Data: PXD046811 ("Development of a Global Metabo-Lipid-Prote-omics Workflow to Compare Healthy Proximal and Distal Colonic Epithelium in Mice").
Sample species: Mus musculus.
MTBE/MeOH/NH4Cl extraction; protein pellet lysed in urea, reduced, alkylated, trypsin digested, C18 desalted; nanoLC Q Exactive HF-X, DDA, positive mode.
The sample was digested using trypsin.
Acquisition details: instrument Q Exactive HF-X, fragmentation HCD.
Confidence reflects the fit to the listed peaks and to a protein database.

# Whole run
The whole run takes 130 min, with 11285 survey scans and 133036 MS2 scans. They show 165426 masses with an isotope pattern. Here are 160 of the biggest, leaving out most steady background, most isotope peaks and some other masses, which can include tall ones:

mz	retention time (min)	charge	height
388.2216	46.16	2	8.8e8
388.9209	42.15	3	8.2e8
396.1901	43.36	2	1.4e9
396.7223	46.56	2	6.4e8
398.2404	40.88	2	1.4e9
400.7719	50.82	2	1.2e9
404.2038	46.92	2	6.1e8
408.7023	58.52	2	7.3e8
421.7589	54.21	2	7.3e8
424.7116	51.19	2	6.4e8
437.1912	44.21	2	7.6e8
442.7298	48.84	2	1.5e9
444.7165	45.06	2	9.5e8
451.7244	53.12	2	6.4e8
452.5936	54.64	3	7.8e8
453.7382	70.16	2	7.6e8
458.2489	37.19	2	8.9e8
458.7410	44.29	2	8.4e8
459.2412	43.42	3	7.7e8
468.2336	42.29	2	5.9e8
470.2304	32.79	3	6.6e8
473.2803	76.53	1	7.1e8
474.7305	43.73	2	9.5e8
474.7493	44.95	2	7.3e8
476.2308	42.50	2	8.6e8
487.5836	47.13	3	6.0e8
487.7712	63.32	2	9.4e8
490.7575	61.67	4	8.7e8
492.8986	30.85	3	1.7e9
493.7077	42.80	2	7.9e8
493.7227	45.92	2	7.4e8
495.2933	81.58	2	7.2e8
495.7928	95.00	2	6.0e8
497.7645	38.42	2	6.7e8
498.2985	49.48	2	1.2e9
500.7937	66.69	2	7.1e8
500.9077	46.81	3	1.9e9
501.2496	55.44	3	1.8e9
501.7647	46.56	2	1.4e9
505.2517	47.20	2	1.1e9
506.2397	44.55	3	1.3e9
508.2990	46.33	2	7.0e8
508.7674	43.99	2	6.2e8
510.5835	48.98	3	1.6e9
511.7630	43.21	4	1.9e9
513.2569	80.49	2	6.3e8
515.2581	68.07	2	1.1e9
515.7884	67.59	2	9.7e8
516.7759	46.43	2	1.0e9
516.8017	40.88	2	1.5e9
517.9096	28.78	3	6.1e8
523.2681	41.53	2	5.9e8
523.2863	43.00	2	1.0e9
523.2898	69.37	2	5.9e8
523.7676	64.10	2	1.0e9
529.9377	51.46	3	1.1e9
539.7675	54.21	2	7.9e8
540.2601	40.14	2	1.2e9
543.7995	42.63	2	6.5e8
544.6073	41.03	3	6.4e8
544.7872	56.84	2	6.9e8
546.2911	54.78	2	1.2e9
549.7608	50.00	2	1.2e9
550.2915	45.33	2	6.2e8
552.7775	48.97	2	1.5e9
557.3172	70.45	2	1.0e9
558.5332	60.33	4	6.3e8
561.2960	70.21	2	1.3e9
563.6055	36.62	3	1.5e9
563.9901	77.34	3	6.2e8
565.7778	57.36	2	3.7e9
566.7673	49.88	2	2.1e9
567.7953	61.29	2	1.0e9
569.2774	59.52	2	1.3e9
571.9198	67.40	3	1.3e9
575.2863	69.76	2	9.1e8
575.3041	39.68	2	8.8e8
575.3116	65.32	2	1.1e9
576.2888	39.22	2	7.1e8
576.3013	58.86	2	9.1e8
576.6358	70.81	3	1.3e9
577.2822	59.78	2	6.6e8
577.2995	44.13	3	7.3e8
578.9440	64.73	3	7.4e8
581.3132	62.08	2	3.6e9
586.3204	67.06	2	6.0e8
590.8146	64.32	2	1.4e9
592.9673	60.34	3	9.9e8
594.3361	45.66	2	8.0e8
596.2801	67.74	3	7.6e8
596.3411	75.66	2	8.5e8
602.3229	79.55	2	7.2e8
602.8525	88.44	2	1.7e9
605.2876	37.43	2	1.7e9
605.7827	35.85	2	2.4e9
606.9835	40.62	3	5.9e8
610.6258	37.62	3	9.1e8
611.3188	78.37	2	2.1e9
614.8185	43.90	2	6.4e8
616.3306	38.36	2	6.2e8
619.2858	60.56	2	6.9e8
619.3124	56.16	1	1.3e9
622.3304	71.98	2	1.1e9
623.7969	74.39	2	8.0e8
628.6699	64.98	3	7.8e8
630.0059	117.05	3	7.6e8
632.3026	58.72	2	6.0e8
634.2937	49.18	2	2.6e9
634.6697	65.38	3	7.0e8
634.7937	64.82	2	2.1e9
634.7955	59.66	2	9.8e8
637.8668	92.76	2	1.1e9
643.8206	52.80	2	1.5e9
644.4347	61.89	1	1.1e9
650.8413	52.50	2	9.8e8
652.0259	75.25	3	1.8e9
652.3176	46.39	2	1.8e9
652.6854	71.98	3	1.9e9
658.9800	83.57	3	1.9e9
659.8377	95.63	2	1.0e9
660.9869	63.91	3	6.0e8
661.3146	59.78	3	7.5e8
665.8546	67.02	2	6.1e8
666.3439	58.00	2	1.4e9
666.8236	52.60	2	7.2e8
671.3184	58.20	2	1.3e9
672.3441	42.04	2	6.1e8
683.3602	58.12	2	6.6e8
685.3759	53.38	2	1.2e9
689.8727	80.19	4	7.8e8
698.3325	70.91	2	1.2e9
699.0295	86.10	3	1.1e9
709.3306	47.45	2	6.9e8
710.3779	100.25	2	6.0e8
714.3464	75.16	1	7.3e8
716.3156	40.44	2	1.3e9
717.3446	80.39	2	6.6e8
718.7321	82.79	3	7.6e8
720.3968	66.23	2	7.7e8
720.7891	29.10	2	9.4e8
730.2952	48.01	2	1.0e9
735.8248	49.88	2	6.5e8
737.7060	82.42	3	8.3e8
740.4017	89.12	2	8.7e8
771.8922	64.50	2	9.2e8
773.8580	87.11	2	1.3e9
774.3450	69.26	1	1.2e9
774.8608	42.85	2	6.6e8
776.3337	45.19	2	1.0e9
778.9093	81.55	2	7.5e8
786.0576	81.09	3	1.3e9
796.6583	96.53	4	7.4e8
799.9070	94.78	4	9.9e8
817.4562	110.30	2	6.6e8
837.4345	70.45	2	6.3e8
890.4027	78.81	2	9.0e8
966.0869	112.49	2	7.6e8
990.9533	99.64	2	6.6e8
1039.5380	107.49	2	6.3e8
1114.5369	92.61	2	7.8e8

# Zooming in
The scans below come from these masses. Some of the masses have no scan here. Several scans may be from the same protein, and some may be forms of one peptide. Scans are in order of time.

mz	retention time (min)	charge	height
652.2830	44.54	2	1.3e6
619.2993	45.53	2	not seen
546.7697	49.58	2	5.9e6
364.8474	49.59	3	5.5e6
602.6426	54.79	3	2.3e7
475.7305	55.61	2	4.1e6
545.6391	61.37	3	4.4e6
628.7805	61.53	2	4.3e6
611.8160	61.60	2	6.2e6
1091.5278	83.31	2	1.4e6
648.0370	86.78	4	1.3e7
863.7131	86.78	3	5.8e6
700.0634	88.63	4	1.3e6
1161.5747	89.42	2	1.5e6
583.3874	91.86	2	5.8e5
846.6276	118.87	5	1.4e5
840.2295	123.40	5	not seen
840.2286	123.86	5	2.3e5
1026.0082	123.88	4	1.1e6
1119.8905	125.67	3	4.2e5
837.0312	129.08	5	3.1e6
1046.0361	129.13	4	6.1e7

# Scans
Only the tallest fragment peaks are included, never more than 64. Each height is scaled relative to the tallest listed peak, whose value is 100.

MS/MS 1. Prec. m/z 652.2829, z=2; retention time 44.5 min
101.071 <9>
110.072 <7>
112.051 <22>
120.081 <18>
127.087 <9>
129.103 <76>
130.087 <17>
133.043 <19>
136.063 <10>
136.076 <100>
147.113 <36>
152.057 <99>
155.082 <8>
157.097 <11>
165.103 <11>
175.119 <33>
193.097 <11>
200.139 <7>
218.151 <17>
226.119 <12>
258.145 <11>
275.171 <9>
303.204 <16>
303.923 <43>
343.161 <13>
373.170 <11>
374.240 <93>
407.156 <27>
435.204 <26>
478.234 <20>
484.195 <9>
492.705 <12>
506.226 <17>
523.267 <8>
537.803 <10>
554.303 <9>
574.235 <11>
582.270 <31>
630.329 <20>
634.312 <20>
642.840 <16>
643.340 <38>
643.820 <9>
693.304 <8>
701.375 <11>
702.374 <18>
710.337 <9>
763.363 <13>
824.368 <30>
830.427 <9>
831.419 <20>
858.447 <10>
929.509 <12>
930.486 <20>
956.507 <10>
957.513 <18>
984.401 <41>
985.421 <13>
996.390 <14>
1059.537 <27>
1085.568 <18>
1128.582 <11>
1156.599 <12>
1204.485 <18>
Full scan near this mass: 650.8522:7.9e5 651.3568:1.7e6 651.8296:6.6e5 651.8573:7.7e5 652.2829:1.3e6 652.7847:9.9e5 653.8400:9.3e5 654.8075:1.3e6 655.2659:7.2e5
Ions assigned:
101.071 imm(Q)
120.081 imm(F)
129.103 a2
130.087 y1-NH3
133.043 imm(C(cam))
136.076 imm(Y)
147.113 y1
157.097 b2
258.145 y2-NH3
275.171 y2
435.204 y3
484.195 y7-NH3++
492.705 y7++
574.235 y8++
582.270 y4
693.304 y5-NH3
824.368 y6
984.401 y7
1204.485 y9
Candidate: VGYC[Carbamidomethyl]NQFC[Carbamidomethyl]QK
Assignment confidence: 99%
From: Ubiquitin carboxyl-terminal hydrolase 19 (Usp19, Q3UJD6)

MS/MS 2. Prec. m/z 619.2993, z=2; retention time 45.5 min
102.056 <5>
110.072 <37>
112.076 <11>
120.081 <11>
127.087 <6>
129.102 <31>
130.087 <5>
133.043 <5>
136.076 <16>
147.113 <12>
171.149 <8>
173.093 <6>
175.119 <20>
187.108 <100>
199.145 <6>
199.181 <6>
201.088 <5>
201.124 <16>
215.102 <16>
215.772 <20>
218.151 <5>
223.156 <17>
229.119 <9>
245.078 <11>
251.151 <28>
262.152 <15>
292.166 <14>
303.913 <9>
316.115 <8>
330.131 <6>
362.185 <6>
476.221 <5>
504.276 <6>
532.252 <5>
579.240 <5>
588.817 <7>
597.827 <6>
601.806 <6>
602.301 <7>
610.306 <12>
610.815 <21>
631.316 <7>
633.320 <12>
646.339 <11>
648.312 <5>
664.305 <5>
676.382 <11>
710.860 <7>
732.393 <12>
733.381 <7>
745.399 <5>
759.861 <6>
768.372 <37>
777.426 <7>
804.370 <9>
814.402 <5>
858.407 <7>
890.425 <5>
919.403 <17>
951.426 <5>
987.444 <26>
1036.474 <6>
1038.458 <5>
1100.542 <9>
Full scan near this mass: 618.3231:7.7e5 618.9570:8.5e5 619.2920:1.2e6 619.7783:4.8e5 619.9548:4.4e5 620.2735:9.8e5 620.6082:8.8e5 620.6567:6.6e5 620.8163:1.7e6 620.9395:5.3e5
Ions assigned:
102.056 imm(E)
110.072 imm(H)
133.043 imm(C(cam))
175.119 y1
223.156 a2
251.151 b2
362.185 b3-H2O
532.252 b8++
858.407 y6
987.444 y7
1100.542 y8
Candidate: HLESWC[Carbamidomethyl]IHR
Assignment confidence: 99%
From: NADH dehydrogenase [ubiquinone] 1 beta subcomplex subunit 9 (Ndufb9, Q9CQJ8)

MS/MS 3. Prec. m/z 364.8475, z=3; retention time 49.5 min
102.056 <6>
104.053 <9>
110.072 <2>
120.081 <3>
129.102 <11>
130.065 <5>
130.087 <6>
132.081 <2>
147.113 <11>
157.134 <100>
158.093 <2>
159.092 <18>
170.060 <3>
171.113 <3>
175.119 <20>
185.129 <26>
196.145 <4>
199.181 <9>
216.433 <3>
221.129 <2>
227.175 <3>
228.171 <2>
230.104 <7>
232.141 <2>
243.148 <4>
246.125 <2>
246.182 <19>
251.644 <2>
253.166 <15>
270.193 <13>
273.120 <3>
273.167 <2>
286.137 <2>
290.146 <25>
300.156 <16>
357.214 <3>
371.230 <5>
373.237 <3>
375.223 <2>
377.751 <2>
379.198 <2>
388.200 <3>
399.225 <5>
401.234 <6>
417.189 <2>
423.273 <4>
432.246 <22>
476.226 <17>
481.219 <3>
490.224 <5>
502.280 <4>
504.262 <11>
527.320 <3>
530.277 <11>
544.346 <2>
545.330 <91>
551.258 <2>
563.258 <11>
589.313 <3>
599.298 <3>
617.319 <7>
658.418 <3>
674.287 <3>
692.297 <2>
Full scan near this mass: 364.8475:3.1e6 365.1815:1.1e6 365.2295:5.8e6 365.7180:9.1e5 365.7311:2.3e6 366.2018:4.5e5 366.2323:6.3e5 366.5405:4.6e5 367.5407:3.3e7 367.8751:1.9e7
Ions assigned:
102.056 imm(E)
104.053 imm(M)
158.093 y1-NH3
159.092 imm(W)
175.119 y1
230.104 y3-NH3++
253.166 b2-NH3
270.193 b2
273.120 y2-NH3
290.146 y2
300.156 b5-H2O++
373.237 a3
401.234 b3
417.189 RME internal
476.226 y3
481.219 y7-H2O++
490.224 y7++
502.280 a4
530.277 b4
563.258 y4
599.298 b5-H2O
674.287 y5-H2O
692.297 y5
Candidate: LRMESWDR
Assignment confidence: 99%
From: NADH dehydrogenase [ubiquinone] 1 beta subcomplex subunit 9 (Ndufb9, Q9CQJ8)

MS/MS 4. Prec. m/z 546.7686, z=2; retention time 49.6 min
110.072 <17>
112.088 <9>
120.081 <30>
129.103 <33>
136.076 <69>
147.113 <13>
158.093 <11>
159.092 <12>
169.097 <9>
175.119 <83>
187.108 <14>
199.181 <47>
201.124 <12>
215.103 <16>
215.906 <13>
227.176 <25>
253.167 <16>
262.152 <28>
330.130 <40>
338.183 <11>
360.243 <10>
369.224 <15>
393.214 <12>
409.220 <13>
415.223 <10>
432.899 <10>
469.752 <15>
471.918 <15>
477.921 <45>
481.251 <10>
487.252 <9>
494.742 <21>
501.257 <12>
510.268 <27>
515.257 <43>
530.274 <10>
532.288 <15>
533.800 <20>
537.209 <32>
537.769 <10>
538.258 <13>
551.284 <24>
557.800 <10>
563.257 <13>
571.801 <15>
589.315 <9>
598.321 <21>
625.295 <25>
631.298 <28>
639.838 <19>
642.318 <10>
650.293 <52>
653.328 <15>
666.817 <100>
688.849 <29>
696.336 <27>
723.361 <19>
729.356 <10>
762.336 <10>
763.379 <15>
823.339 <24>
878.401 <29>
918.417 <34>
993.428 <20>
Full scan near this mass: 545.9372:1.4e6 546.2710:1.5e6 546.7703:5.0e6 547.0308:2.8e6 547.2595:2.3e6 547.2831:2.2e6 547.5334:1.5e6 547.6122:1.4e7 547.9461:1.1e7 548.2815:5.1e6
The same neutral mass as scan 3, at another charge and at about the same time. Recurring here: that scan's b4, y1 and y4.
Ions assigned:
112.088 imm(R-NH3)
158.093 y1-NH3
159.092 imm(W)
175.119 y1
253.167 b2-NH3
530.274 b4
537.769 precursor-H2O++
538.258 precursor-NH3++
563.257 y4
823.339 y6
918.417 b7
Candidate: LRMESWDR
Assignment confidence: 90%
From: NADH dehydrogenase [ubiquinone] 1 beta subcomplex subunit 9 (Ndufb9, Q9CQJ8)
Likely also present: KRHEM[Oxidation]PPHIYAIADTAYR/4 at m/z 547.03, with y2 338.183, y3 409.220, y4 510.268, y5 625.295, y6 696.336

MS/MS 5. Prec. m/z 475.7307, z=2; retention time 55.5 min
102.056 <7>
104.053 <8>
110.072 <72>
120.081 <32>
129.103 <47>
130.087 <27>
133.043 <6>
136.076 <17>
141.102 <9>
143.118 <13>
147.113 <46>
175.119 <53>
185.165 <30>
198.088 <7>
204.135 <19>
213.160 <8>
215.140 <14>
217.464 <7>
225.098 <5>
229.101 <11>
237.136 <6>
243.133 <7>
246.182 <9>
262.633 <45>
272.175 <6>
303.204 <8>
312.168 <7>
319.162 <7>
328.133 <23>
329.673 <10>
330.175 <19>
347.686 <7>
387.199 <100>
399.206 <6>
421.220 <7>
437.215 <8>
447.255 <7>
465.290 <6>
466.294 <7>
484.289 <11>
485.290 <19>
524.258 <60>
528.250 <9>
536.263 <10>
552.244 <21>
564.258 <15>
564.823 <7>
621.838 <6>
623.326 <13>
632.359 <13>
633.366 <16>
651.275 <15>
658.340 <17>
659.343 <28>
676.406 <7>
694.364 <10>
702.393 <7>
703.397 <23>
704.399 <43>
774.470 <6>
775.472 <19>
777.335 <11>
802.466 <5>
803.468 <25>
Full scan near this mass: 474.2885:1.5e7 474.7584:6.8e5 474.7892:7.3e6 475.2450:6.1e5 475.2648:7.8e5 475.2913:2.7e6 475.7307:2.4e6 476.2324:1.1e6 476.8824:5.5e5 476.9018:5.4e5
Ions assigned:
110.072 imm(H)
175.119 y1
229.101 a2
262.633 y4++
312.168 y5++
328.133 b3
347.686 y6++
387.199 y3
524.258 y4
536.263 a5
564.258 b5
623.326 y5
694.364 y6
Candidate: C[Pyro-carbamidomethyl]LAVHPDR
Assignment confidence: 65%
From: Echinoderm microtubule-associated protein-like 1 (Eml1, Q05BC3), if the peptide is right

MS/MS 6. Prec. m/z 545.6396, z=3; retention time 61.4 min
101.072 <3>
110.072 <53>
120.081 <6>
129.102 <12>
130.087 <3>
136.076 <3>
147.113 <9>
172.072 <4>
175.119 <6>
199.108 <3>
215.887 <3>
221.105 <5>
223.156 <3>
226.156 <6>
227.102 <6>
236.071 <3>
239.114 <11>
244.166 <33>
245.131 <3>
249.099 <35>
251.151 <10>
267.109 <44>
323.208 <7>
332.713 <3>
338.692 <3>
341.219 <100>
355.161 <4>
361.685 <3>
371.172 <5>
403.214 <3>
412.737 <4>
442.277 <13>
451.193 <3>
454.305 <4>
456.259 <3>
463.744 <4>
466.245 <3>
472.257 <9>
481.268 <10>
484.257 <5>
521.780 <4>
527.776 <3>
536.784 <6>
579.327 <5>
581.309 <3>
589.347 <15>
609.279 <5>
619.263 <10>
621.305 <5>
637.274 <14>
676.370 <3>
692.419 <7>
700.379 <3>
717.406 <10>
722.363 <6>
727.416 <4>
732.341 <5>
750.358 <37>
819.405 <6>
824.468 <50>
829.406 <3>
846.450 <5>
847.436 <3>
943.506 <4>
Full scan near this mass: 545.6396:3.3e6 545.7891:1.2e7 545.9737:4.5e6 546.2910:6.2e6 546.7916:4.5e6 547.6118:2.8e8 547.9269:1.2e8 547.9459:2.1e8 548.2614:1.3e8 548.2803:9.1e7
Ions assigned:
101.072 imm(Q)
110.072 imm(H)
120.081 imm(F)
175.119 y1
223.156 a2
251.151 b2
355.161 PEQ internal
442.277 y4
463.744 y8-NH3++
466.245 HKAE internal
472.257 y8++
579.327 b5
589.347 y5
692.419 b6
700.379 y6-NH3
717.406 y6
846.450 y7
943.506 y8
Candidate: LHKAEIPEQFGPIR
Assignment confidence: 99%
From: Echinoderm microtubule-associated protein-like 1 (Eml1, Q05BC3)

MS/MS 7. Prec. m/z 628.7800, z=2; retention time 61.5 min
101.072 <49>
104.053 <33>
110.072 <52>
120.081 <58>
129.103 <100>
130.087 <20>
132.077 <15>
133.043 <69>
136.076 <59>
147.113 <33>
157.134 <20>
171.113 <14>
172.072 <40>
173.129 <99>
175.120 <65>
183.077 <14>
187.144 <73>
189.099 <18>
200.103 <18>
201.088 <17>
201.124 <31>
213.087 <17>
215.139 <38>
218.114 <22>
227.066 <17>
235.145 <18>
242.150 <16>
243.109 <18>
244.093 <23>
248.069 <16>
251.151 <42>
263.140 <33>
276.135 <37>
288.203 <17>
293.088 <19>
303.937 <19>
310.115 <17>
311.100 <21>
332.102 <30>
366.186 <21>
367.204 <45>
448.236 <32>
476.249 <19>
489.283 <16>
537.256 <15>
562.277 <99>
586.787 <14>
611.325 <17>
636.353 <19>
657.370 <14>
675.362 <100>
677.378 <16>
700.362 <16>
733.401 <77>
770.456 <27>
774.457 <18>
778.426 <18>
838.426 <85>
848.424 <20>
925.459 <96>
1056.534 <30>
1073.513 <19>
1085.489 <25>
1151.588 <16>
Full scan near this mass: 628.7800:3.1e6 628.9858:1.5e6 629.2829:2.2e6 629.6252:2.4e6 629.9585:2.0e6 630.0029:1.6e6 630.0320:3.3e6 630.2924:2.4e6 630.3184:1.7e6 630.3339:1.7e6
Ions assigned:
133.043 imm(C(cam))
136.076 imm(Y)
172.072 b2
175.120 y1
288.203 y2
332.102 b3
448.236 y3
562.277 y4
675.362 y5
838.426 y6
925.459 y7
1085.489 y8
Candidate: GNC[Carbamidomethyl]SYLNC[Carbamidomethyl]LR
Assignment confidence: 99%
From: Zinc finger CCCH-type antiviral protein 1 (Zc3hav1, Q3UPF5)

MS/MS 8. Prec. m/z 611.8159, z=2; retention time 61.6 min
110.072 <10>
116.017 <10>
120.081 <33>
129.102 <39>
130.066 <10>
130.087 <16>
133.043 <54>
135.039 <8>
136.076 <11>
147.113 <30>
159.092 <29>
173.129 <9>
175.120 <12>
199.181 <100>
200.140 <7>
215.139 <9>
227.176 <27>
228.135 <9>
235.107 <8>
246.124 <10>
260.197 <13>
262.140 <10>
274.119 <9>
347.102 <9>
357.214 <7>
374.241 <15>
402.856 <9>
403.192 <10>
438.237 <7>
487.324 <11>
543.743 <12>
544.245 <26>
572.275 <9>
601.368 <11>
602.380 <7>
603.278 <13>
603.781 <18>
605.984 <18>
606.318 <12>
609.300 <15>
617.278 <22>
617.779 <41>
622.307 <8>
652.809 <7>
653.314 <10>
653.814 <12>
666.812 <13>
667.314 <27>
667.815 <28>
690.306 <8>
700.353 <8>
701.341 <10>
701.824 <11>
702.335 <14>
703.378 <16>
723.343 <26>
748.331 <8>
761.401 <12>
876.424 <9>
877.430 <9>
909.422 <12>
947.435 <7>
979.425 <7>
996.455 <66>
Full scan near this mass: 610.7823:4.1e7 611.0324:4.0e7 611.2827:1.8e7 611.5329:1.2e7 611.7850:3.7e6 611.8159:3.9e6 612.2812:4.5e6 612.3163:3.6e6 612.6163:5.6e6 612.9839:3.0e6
Ions assigned:
129.102 y1-H2O
130.087 y1-NH3
136.076 imm(Y)
147.113 y1
159.092 imm(W)
199.181 a2
227.176 b2
438.237 y3
609.300 y5
723.343 y6
909.422 y7
979.425 y8-NH3
996.455 y8
Candidate: LISWNGNYQK
Assignment confidence: 99%
From: Echinoderm microtubule-associated protein-like 1 (Eml1, Q05BC3)

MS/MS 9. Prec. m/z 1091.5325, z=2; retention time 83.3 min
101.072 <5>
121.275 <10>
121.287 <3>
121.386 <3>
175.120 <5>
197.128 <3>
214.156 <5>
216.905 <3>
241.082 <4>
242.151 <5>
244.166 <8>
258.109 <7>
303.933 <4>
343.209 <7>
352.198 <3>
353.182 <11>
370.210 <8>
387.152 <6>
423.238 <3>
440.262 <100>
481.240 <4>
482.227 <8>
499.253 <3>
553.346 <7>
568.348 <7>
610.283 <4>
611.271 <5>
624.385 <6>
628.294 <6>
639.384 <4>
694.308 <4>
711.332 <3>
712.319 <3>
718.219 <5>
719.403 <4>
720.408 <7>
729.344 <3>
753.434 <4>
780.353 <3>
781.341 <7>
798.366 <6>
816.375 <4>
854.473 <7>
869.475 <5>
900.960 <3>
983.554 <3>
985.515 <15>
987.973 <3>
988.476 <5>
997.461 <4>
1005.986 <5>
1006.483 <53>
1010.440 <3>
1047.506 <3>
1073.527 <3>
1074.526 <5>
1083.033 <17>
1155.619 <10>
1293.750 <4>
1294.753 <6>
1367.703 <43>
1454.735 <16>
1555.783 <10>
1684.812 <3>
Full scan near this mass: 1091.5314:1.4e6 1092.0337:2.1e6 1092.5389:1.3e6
Ions assigned:
101.072 imm(Q)
175.120 y1
197.128 a2
343.209 y3
353.182 b3
387.152 QEE internal
423.238 y4-NH3
440.262 y4
482.227 b4
553.346 y5
611.271 b5
624.385 y6
694.308 b6-H2O
712.319 b6
753.434 y7
781.341 b7-H2O
854.473 y8
985.515 y9
1155.619 y11
Candidate: [Gln->pyro-Glu]-QLQEETSP[Oxidation]DGIMTEALPPAR
Assignment confidence: 60%
Lower-ranked matches: [Gln->pyro-Glu]-QLQEETSPDGIM[Oxidation]TEALPPAR - 30%
Localization is not certain.
From: NADH dehydrogenase [ubiquinone] 1 beta subcomplex subunit 9 (Ndufb9, Q9CQJ8)

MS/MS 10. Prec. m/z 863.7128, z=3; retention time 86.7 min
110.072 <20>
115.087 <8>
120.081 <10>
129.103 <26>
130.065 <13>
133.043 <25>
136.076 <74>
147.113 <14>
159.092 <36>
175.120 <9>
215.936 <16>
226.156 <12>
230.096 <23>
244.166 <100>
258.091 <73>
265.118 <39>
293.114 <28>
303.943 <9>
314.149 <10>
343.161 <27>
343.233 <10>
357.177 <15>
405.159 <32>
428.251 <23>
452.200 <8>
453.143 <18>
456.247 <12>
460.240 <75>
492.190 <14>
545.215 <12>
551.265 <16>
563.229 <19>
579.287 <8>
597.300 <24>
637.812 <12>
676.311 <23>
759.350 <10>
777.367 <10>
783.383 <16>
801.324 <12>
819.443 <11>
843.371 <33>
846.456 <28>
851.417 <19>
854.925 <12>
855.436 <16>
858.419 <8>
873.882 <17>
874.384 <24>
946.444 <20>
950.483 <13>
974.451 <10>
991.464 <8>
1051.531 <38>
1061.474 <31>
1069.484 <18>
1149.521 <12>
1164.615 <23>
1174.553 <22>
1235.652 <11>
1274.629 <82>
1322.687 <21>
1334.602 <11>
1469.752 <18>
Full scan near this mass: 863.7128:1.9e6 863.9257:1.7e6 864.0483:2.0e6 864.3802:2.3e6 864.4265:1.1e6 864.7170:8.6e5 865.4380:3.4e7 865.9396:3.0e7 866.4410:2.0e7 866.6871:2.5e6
Ions assigned:
110.072 imm(H)
129.103 y1-H2O
133.043 imm(C(cam))
136.076 imm(Y)
147.113 y1
159.092 imm(W)
265.118 a2
293.114 b2
452.200 C[Carbamidomethyl]YK internal
453.143 b3
460.240 y4
551.265 C[Carbamidomethyl]YKV internal
579.287 y5-H2O
597.300 y5
783.383 y6
801.324 PEWC[Carbamidomethyl]LD internal
843.371 b6
873.882 y13++
874.384 y13++ isotope
946.444 y7
1061.474 y8
1069.484 b8
1174.553 y9
1334.602 y10
Candidate: YEC[Carbamidomethyl]YKVPEWC[Carbamidomethyl]LDYWHPSEK
Assignment confidence: 99%
From: NADH dehydrogenase [ubiquinone] 1 beta subcomplex subunit 9 (Ndufb9, Q9CQJ8)

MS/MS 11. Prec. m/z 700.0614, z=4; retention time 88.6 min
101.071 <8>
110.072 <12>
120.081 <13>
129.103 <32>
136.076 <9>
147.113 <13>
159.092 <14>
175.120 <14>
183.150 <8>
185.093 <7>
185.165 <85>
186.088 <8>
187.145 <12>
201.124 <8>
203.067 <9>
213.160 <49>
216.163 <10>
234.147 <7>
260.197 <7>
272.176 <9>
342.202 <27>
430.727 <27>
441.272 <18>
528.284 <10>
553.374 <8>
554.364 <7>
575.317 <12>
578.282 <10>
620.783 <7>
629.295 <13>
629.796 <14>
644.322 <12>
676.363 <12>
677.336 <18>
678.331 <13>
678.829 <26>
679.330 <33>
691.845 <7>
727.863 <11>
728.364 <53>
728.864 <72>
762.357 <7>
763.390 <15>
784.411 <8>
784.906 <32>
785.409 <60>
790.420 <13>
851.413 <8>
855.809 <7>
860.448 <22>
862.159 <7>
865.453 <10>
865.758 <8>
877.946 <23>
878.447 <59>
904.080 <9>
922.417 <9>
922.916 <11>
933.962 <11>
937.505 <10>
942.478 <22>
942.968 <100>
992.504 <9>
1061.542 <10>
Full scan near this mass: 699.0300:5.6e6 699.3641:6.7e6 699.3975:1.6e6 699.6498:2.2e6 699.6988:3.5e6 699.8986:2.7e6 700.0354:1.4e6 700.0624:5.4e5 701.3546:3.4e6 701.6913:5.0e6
Ions assigned:
101.071 imm(Q)
110.072 imm(H)
129.103 y1-H2O
147.113 y1
159.092 imm(W)
203.067 b2
762.357 y5
922.417 y15++
922.916 y15++ isotope
1061.542 y8
Candidate: SN[Deamidated]GGGHLC[Carbamidomethyl]AVDDSNDHVLSVWDWQK
Assignment confidence: 60%
From: Echinoderm microtubule-associated protein-like 1 (Eml1, Q05BC3), if the peptide is right

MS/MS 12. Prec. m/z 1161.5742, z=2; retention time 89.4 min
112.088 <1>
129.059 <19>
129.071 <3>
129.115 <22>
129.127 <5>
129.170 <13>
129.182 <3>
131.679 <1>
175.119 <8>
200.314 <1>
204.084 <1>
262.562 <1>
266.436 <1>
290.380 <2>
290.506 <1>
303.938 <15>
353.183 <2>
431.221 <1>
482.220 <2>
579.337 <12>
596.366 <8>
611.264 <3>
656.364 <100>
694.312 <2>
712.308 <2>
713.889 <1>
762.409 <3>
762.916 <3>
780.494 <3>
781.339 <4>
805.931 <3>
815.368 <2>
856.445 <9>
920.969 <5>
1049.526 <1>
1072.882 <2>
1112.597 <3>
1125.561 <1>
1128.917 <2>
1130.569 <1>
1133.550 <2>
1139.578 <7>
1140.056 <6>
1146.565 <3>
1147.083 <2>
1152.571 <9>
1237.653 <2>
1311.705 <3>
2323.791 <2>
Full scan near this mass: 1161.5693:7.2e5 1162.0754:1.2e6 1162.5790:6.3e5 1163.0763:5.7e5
Ions assigned:
112.088 imm(R-NH3)
129.115 imm(R)
175.119 y1
353.183 b3
482.220 b4
579.337 y5-NH3
596.366 y5
611.264 b5
656.364 y12++
694.312 b6-H2O
712.308 b6
713.889 y13++
762.409 y14++
762.916 y14++ isotope
780.494 y7
781.339 b7-H2O
805.931 y15++
856.445 y16++
920.969 y17++
1049.526 y19++
1152.571 precursor-H2O++
1237.653 y11-NH3
1311.705 y12
Candidate: [Gln->pyro-Glu]-QLQEETSPDGIMTEALPPARR
Assignment confidence: 99%
From: NADH dehydrogenase [ubiquinone] 1 beta subcomplex subunit 9 (Ndufb9, Q9CQJ8)

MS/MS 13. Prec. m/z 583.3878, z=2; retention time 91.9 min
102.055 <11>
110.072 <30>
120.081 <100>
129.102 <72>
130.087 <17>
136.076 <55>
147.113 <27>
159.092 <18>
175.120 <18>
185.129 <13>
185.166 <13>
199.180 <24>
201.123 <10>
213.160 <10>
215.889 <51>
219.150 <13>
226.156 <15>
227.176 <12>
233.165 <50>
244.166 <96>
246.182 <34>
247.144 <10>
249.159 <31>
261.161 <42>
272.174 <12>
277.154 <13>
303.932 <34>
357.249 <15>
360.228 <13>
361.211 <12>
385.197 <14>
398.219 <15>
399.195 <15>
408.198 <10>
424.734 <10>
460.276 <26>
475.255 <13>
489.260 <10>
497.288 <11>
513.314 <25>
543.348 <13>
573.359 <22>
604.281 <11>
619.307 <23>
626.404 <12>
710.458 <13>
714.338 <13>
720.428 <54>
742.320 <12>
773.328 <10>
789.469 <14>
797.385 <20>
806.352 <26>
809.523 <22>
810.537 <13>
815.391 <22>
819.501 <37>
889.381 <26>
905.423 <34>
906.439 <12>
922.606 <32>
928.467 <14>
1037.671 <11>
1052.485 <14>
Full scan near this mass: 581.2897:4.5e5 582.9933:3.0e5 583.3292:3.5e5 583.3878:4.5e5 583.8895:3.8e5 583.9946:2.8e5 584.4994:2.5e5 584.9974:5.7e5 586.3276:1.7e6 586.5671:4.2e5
Ions assigned:
129.102 y1-H2O
130.087 y1-NH3
147.113 y1
226.156 b5-H2O++
244.166 y2
357.249 y3
710.458 b7
809.523 b8
810.537 y7
922.606 b9
1037.671 y10
Candidate: KGGLLQLVLPK
Assignment confidence: 99%
From: Ubiquitin carboxyl-terminal hydrolase 19 (Usp19, Q3UJD6)

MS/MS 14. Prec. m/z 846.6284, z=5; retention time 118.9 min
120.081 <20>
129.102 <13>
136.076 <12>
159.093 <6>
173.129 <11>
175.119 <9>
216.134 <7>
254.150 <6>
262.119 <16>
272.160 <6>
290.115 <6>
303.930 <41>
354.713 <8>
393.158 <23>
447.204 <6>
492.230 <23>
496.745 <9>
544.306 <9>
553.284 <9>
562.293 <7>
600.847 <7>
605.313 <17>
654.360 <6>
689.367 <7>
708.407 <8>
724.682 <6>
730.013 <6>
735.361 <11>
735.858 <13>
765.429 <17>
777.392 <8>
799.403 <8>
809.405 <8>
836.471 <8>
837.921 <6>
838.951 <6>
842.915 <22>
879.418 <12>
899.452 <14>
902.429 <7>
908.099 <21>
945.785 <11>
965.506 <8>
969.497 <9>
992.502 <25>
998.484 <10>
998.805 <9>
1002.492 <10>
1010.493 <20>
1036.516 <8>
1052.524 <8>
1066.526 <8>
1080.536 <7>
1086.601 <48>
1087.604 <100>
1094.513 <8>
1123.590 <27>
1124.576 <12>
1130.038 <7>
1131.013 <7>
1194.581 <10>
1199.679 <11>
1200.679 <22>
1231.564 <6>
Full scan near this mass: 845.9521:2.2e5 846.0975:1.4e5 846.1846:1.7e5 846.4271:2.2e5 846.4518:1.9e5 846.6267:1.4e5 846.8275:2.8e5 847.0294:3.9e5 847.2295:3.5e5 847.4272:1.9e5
Ions assigned:
120.081 imm(F)
136.076 imm(Y)
159.093 imm(W)
175.119 y1
254.150 LAS-H2O internal
272.160 LAS internal
354.713 y6++
447.204 M[Oxidation]WI internal
496.745 b9-H2O++
553.284 b10-H2O++
562.293 b10++
654.360 b12++
689.367 b13-NH3++
708.407 y6
735.361 y13++
735.858 y13++ isotope
765.429 y7
799.403 y14++
809.405 b6
836.471 y8
842.915 y15++
899.452 y16++
908.099 y23+++
945.785 y24+++
965.506 y9
992.502 y17++
998.484 y26+++
1010.493 b9
1080.536 y10
1123.590 b10
1130.038 y19++
Candidate: KYSVW[Dioxidation]IGGSILASLSTFQQM[Oxidation]WISKPEYDEAGPSIVHR
Assignment confidence: 80%
From: Actin, gamma-enteric smooth muscle (Actg2, P63268), if the peptide is right

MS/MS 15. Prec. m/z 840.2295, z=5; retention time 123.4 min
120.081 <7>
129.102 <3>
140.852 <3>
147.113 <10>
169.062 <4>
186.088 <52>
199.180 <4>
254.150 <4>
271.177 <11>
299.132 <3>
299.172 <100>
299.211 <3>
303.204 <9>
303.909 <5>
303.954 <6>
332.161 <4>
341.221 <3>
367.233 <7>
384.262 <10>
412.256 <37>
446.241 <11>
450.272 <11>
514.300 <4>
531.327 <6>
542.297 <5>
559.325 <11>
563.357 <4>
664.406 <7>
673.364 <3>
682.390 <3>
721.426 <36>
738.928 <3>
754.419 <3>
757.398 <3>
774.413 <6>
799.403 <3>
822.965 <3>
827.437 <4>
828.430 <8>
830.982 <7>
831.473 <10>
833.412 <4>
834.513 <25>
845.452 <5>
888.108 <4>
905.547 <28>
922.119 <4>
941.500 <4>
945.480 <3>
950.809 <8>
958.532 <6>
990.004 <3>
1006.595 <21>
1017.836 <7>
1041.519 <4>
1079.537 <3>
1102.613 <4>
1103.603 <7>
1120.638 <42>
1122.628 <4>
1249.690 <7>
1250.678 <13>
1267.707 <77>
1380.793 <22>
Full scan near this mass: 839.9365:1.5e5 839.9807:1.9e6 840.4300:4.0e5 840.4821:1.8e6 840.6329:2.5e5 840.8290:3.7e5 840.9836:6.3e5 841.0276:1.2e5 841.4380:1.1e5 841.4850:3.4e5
Ions assigned:
120.081 imm(F)
129.102 y1-H2O
147.113 y1
332.161 b3-H2O
799.403 y14++
888.108 y22+++
945.480 b9-H2O
950.809 y24+++
Candidate: YSVWIGGSILASLSTFQQM[Oxidation]WISKPEYDEAGPSIVHRK
Assignment confidence: 60%
From: Actin, gamma-enteric smooth muscle (Actg2, P63268), if the peptide is right
Likely also present: ANIIFNTALGTIFGVK/2 at m/z 839.98, with b2 186.088, b3 299.172, y3 303.204, b4 412.256, y4 450.272, b5 559.325, y5 563.357, y6 664.406, b6 673.364, y7 721.426, b7 774.413, y8 834.513, b8 845.452, y9 905.547, b9 958.532, y10 1006.595, y11 1120.638, y12 1267.707, y13 1380.793

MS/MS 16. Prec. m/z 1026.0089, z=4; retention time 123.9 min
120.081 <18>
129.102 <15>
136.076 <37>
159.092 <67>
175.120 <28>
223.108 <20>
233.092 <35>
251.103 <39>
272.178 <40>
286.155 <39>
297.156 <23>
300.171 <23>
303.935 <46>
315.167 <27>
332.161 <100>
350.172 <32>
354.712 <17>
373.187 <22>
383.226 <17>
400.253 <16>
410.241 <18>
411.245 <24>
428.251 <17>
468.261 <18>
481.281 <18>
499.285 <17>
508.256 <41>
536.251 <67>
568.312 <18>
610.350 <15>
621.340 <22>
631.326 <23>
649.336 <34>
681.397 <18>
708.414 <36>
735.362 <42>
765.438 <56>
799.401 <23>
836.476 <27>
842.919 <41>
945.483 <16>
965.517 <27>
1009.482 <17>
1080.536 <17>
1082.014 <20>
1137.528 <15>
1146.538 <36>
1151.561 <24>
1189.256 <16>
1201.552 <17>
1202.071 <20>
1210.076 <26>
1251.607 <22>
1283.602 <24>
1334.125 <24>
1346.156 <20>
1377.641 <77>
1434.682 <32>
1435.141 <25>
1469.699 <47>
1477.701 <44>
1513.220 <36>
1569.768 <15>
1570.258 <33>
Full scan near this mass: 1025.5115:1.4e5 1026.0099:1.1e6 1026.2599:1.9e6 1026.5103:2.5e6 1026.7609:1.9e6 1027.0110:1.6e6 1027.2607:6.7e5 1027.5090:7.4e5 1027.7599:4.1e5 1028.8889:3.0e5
Ions assigned:
120.081 imm(F)
136.076 imm(Y)
159.092 imm(W)
175.120 y1
223.108 a2
233.092 b2-H2O
251.103 b2
272.178 WI-CO internal
286.155 VW internal
300.171 WI internal
315.167 IGGS internal
332.161 b3-H2O
350.172 b3
354.712 y6++
373.187 SVW internal
383.226 y7++
411.245 y3
508.256 a4
536.251 b4
621.340 a5
631.326 b5-H2O
649.336 b5
708.414 y6
735.362 y13++
765.438 y7
799.401 y14++
836.476 y8
842.919 y15++
945.483 b9-H2O
965.517 y9
1080.536 y10
1082.014 y18++
1137.528 y19-NH3++
1151.561 y31+++
1189.256 y32+++
1201.552 y20-NH3++
1210.076 y20++
1251.607 y21-CH4SO++
1283.602 y21++
1334.125 y22++
1377.641 y23++
1469.699 y13
1477.701 y25++
1513.220 y26++
1569.768 y27++
1570.258 y27++ isotope
Candidate: YSVWIGGSILASLSTFQQM[Oxidation]W[Dioxidation]ISKPEYDEAGPSIVHR
Assignment confidence: 85%
From: Actin, gamma-enteric smooth muscle (Actg2, P63268)

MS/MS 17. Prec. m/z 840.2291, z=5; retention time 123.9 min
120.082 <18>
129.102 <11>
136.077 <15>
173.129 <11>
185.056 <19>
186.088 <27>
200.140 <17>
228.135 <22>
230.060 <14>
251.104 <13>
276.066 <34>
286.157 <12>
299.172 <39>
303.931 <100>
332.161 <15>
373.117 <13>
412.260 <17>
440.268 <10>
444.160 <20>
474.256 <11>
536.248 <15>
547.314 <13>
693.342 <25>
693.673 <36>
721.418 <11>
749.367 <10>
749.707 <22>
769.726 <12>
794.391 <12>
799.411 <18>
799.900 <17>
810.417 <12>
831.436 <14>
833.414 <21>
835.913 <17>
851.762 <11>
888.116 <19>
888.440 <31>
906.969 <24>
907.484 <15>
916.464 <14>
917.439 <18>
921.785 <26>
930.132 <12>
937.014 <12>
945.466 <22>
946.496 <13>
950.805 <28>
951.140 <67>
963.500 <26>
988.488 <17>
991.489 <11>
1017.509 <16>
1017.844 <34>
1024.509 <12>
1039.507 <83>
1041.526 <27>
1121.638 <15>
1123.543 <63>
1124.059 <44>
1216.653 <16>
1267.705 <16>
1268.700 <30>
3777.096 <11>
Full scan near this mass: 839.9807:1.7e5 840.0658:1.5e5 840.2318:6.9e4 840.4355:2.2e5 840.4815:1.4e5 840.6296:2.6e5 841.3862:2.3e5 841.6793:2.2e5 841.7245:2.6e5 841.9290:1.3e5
Ions assigned:
120.082 imm(F)
129.102 y1-H2O
136.077 imm(Y)
228.135 IGG internal
251.104 b2
332.161 b3-H2O
440.268 y3
536.248 b4
547.314 y10++
799.411 y14++
888.116 y22+++
906.969 y16++
921.785 y23+++
945.466 b9-H2O
950.805 y24+++
951.140 y24+++ isotope
963.500 b9
988.488 y25+++
1017.509 y26+++
1017.844 y26+++ isotope
1216.653 b12-H2O
Candidate: YSVWIGGSILASLSTFQQM[Oxidation]WISKPEYDEAGPSIVHRK
Assignment confidence: 90%
From: Actin, gamma-enteric smooth muscle (Actg2, P63268)

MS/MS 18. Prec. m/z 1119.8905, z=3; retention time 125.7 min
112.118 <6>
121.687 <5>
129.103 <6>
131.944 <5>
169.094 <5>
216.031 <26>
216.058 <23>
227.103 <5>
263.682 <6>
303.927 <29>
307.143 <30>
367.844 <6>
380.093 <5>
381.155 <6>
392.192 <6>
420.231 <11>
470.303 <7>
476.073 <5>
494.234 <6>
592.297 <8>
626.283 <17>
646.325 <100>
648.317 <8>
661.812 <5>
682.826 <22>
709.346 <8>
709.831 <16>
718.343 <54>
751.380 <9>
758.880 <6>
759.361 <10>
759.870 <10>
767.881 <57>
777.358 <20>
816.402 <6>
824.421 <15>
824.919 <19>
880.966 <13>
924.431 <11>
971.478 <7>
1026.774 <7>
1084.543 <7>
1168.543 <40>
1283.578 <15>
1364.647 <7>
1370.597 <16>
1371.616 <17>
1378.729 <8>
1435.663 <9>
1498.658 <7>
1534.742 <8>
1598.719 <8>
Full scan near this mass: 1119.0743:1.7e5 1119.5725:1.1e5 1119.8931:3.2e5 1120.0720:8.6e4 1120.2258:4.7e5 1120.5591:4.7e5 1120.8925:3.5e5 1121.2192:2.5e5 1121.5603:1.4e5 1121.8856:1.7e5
Ions assigned:
129.103 y1-H2O
227.103 PE internal
307.143 y2
381.155 b3
420.231 y3
494.234 b4
626.283 b11++
646.325 y5
682.826 b12++
709.346 b13-H2O++
709.831 b13-NH3++
718.343 b13++
751.380 b7
758.880 b14-H2O++
759.361 y6-H2O
767.881 b14++
777.358 y6
824.421 b15++
824.919 b15++ isotope
880.966 b16++
924.431 y7
1168.543 y9
1283.578 y10
1364.647 b12
1370.597 y11
1435.663 b13
1498.658 y12
1534.742 b14
Candidate: NHELSGLNQEELAVLLVQSDPFFMPEIC[Carbamidomethyl]K
Assignment confidence: 99%
From: Zinc finger CCCH-type antiviral protein 1 (Zc3hav1, Q3UPF5)

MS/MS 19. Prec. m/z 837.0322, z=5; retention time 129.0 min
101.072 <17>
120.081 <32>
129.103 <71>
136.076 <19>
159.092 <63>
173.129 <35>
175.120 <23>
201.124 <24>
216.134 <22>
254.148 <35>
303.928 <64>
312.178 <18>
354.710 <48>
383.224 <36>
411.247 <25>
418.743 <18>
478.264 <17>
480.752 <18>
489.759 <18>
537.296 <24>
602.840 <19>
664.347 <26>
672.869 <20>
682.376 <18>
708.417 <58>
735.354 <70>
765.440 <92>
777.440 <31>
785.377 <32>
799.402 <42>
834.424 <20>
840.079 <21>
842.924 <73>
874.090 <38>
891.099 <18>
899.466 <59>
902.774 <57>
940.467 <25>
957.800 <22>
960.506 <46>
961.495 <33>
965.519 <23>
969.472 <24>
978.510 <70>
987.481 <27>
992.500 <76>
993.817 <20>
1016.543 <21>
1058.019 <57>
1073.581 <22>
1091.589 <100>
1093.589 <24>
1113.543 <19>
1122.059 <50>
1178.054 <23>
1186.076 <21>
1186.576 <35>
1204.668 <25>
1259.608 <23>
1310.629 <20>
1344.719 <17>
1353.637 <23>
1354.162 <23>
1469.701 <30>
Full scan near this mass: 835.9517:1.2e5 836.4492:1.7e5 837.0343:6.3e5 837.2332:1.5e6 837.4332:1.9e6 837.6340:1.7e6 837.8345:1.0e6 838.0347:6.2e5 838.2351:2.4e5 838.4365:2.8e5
Compared with scan 16, this peptide measures about 80.12 Da heavier. Shared peaks include that scan's y6++, y7, y7++, y9, y13, y13++, y14++ and y15++. Moved by the same mass, divided by the ion's charge: that scan's y18++ to 1122.059 (y19++ here).
Ions assigned:
101.072 imm(Q)
120.081 imm(F)
136.076 imm(Y)
159.092 imm(W)
173.129 SI-CO internal
175.120 y1
201.124 SI internal
216.134 SK internal
312.178 y2
354.710 y6++
383.224 y7++
411.247 y3
418.743 y8++
478.264 b4
480.752 b9-H2O++
489.759 b9++
537.296 b10-H2O++
602.840 b11++
664.347 b5
672.869 b13-H2O++
708.417 y6
735.354 y13++
765.440 y7
777.440 b6
799.402 y14++
840.079 y21+++
842.924 y15++
899.466 y16++
902.774 y23+++
940.467 y24+++
960.506 b9-H2O
961.495 b9-NH3
965.519 y9
969.472 y25+++
978.510 b9
992.500 y17++
1058.019 y18++
1073.581 b10-H2O
1091.589 b10
1113.543 y19-NH3++
1122.059 y19++
1186.076 y20++
1186.576 y20++ isotope
1204.668 b11
1259.608 y21++
1344.719 b13-H2O
1353.637 y23++
1469.701 y13
Candidate: KYSVWIGGSILASLSTFQQMWISKPEYDEAGPSIVHR
Assignment confidence: 99%
From: Actin, gamma-enteric smooth muscle (Actg2, P63268)

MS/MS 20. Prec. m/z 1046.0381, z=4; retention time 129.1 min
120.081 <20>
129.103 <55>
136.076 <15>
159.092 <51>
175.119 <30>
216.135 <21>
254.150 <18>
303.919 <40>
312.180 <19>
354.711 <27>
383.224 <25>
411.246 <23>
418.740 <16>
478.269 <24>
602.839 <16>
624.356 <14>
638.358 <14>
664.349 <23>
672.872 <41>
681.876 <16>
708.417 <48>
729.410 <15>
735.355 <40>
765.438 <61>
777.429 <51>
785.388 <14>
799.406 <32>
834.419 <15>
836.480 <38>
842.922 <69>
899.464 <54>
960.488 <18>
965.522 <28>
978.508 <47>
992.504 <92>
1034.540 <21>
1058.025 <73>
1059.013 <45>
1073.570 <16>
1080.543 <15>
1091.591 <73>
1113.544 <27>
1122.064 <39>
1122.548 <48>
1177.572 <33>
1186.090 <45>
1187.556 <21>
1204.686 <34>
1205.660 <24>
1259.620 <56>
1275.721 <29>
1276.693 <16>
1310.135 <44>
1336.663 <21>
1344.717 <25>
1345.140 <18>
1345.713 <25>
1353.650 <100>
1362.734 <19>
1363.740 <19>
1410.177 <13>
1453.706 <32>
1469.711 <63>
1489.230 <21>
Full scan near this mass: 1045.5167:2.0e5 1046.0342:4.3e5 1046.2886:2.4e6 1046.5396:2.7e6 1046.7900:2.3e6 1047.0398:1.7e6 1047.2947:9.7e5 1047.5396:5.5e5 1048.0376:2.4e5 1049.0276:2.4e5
The same neutral mass as scan 19, in a different charge state and at about the same time. Recurring here: scan 19's y15++, y16++, y17++, y18++, y19++, y20++, y21++ and y23++.
Ions assigned:
120.081 imm(F)
136.076 imm(Y)
159.092 imm(W)
175.119 y1
216.135 SK internal
312.180 y2
354.711 y6++
383.224 y7++
411.246 y3
418.740 y8++
478.269 b4
602.839 b11++
638.358 b12++
664.349 b5
672.872 b13-H2O++
681.876 b13++
708.417 y6
729.410 b14-H2O++
735.355 y13++
765.438 y7
777.429 b6
799.406 y14++
834.419 y15-NH3++
836.480 y8
842.922 y15++
899.464 y16++
960.488 b9-H2O
965.522 y9
978.508 b9
992.504 y17++
1034.540 b27+++
1058.025 y18++
1073.570 b10-H2O
1080.543 y10
1091.591 b10
1113.544 y19-NH3++
1122.064 y19++
1177.572 y20-NH3++
1186.090 y20++
1204.686 b11
1259.620 y21++
1275.721 b12
1310.135 y22++
1344.717 b13-H2O
1345.140 y23-NH3++
1345.713 b13-NH3
1353.650 y23++
1362.734 b13
1363.740 b13 isotope
1410.177 y24++
1453.706 y25++
1469.711 y13
1489.230 y26++
Candidate: KYSVWIGGSILASLSTFQQMWISKPEYDEAGPSIVHR
Assignment confidence: 99%
From: Actin, gamma-enteric smooth muscle (Actg2, P63268)

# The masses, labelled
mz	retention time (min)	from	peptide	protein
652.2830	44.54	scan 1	VGYC[Carbamidomethyl]NQFC[Carbamidomethyl]QK	Usp19
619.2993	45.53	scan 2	HLESWC[Carbamidomethyl]IHR	Ndufb9
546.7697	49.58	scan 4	LRMESWDR	Ndufb9
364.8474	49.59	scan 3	LRMESWDR	Ndufb9
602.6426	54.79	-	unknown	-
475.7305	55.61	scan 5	C[Pyro-carbamidomethyl]LAVHPDR (uncertain)	Eml1, if the peptide is right
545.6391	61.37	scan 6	LHKAEIPEQFGPIR	Eml1
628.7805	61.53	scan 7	GNC[Carbamidomethyl]SYLNC[Carbamidomethyl]LR	Zc3hav1
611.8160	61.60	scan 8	LISWNGNYQK	Eml1
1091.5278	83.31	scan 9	[Gln->pyro-Glu]-QLQEETSP[Oxidation]DGIMTEALPPAR (site uncertain)	Ndufb9
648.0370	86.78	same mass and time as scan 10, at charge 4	YEC[Carbamidomethyl]YKVPEWC[Carbamidomethyl]LDYWHPSEK	Ndufb9
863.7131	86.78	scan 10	YEC[Carbamidomethyl]YKVPEWC[Carbamidomethyl]LDYWHPSEK	Ndufb9
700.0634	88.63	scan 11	SN[Deamidated]GGGHLC[Carbamidomethyl]AVDDSNDHVLSVWDWQK (uncertain)	Eml1, if the peptide is right
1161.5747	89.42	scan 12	[Gln->pyro-Glu]-QLQEETSPDGIMTEALPPARR	Ndufb9
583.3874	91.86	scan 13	KGGLLQLVLPK	Usp19
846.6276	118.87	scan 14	KYSVW[Dioxidation]IGGSILASLSTFQQM[Oxidation]WISKPEYDEAGPSIVHR (uncertain)	Actg2, if the peptide is right
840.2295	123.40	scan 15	YSVWIGGSILASLSTFQQM[Oxidation]WISKPEYDEAGPSIVHRK (uncertain)	Actg2, if the peptide is right
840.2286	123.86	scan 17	YSVWIGGSILASLSTFQQM[Oxidation]WISKPEYDEAGPSIVHRK	Actg2
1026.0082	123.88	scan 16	YSVWIGGSILASLSTFQQM[Oxidation]W[Dioxidation]ISKPEYDEAGPSIVHR	Actg2
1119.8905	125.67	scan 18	NHELSGLNQEELAVLLVQSDPFFMPEIC[Carbamidomethyl]K	Zc3hav1
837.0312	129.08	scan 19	KYSVWIGGSILASLSTFQQMWISKPEYDEAGPSIVHR	Actg2
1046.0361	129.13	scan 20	KYSVWIGGSILASLSTFQQMWISKPEYDEAGPSIVHR	Actg2

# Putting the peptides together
- Scans 1 and 13: 2 peptides of Ubiquitin carboxyl-terminal hydrolase 19 (Usp19, Q3UJD6). These scans cover residues 119-129 and 856-865 of its 1360 residues.
- Scans 2, 3, 4, 9, 10 and 12: 5 peptides of NADH dehydrogenase [ubiquinone] 1 beta subcomplex subunit 9 (Ndufb9, Q9CQJ8). These scans cover residues 26-34, 94-112, 128-135 and 139-159 of its 179 residues.
- Scans 6 and 8: 2 peptides of Echinoderm microtubule-associated protein-like 1 (Eml1, Q05BC3). These scans cover residues 483-506 of its 814 residues. Scans 5 and 11 may belong here too.
- Scans 7 and 18: 2 peptides of Zinc finger CCCH-type antiviral protein 1 (Zc3hav1, Q3UPF5). These scans cover residues 123-151 and 180-189 of its 946 residues.
- Scans 16, 17, 19 and 20: 3 peptides of Actin, gamma-enteric smooth muscle (Actg2, P63268). These scans cover residues 337-374 of its 376 residues. Scans 14 and 15 may belong here too.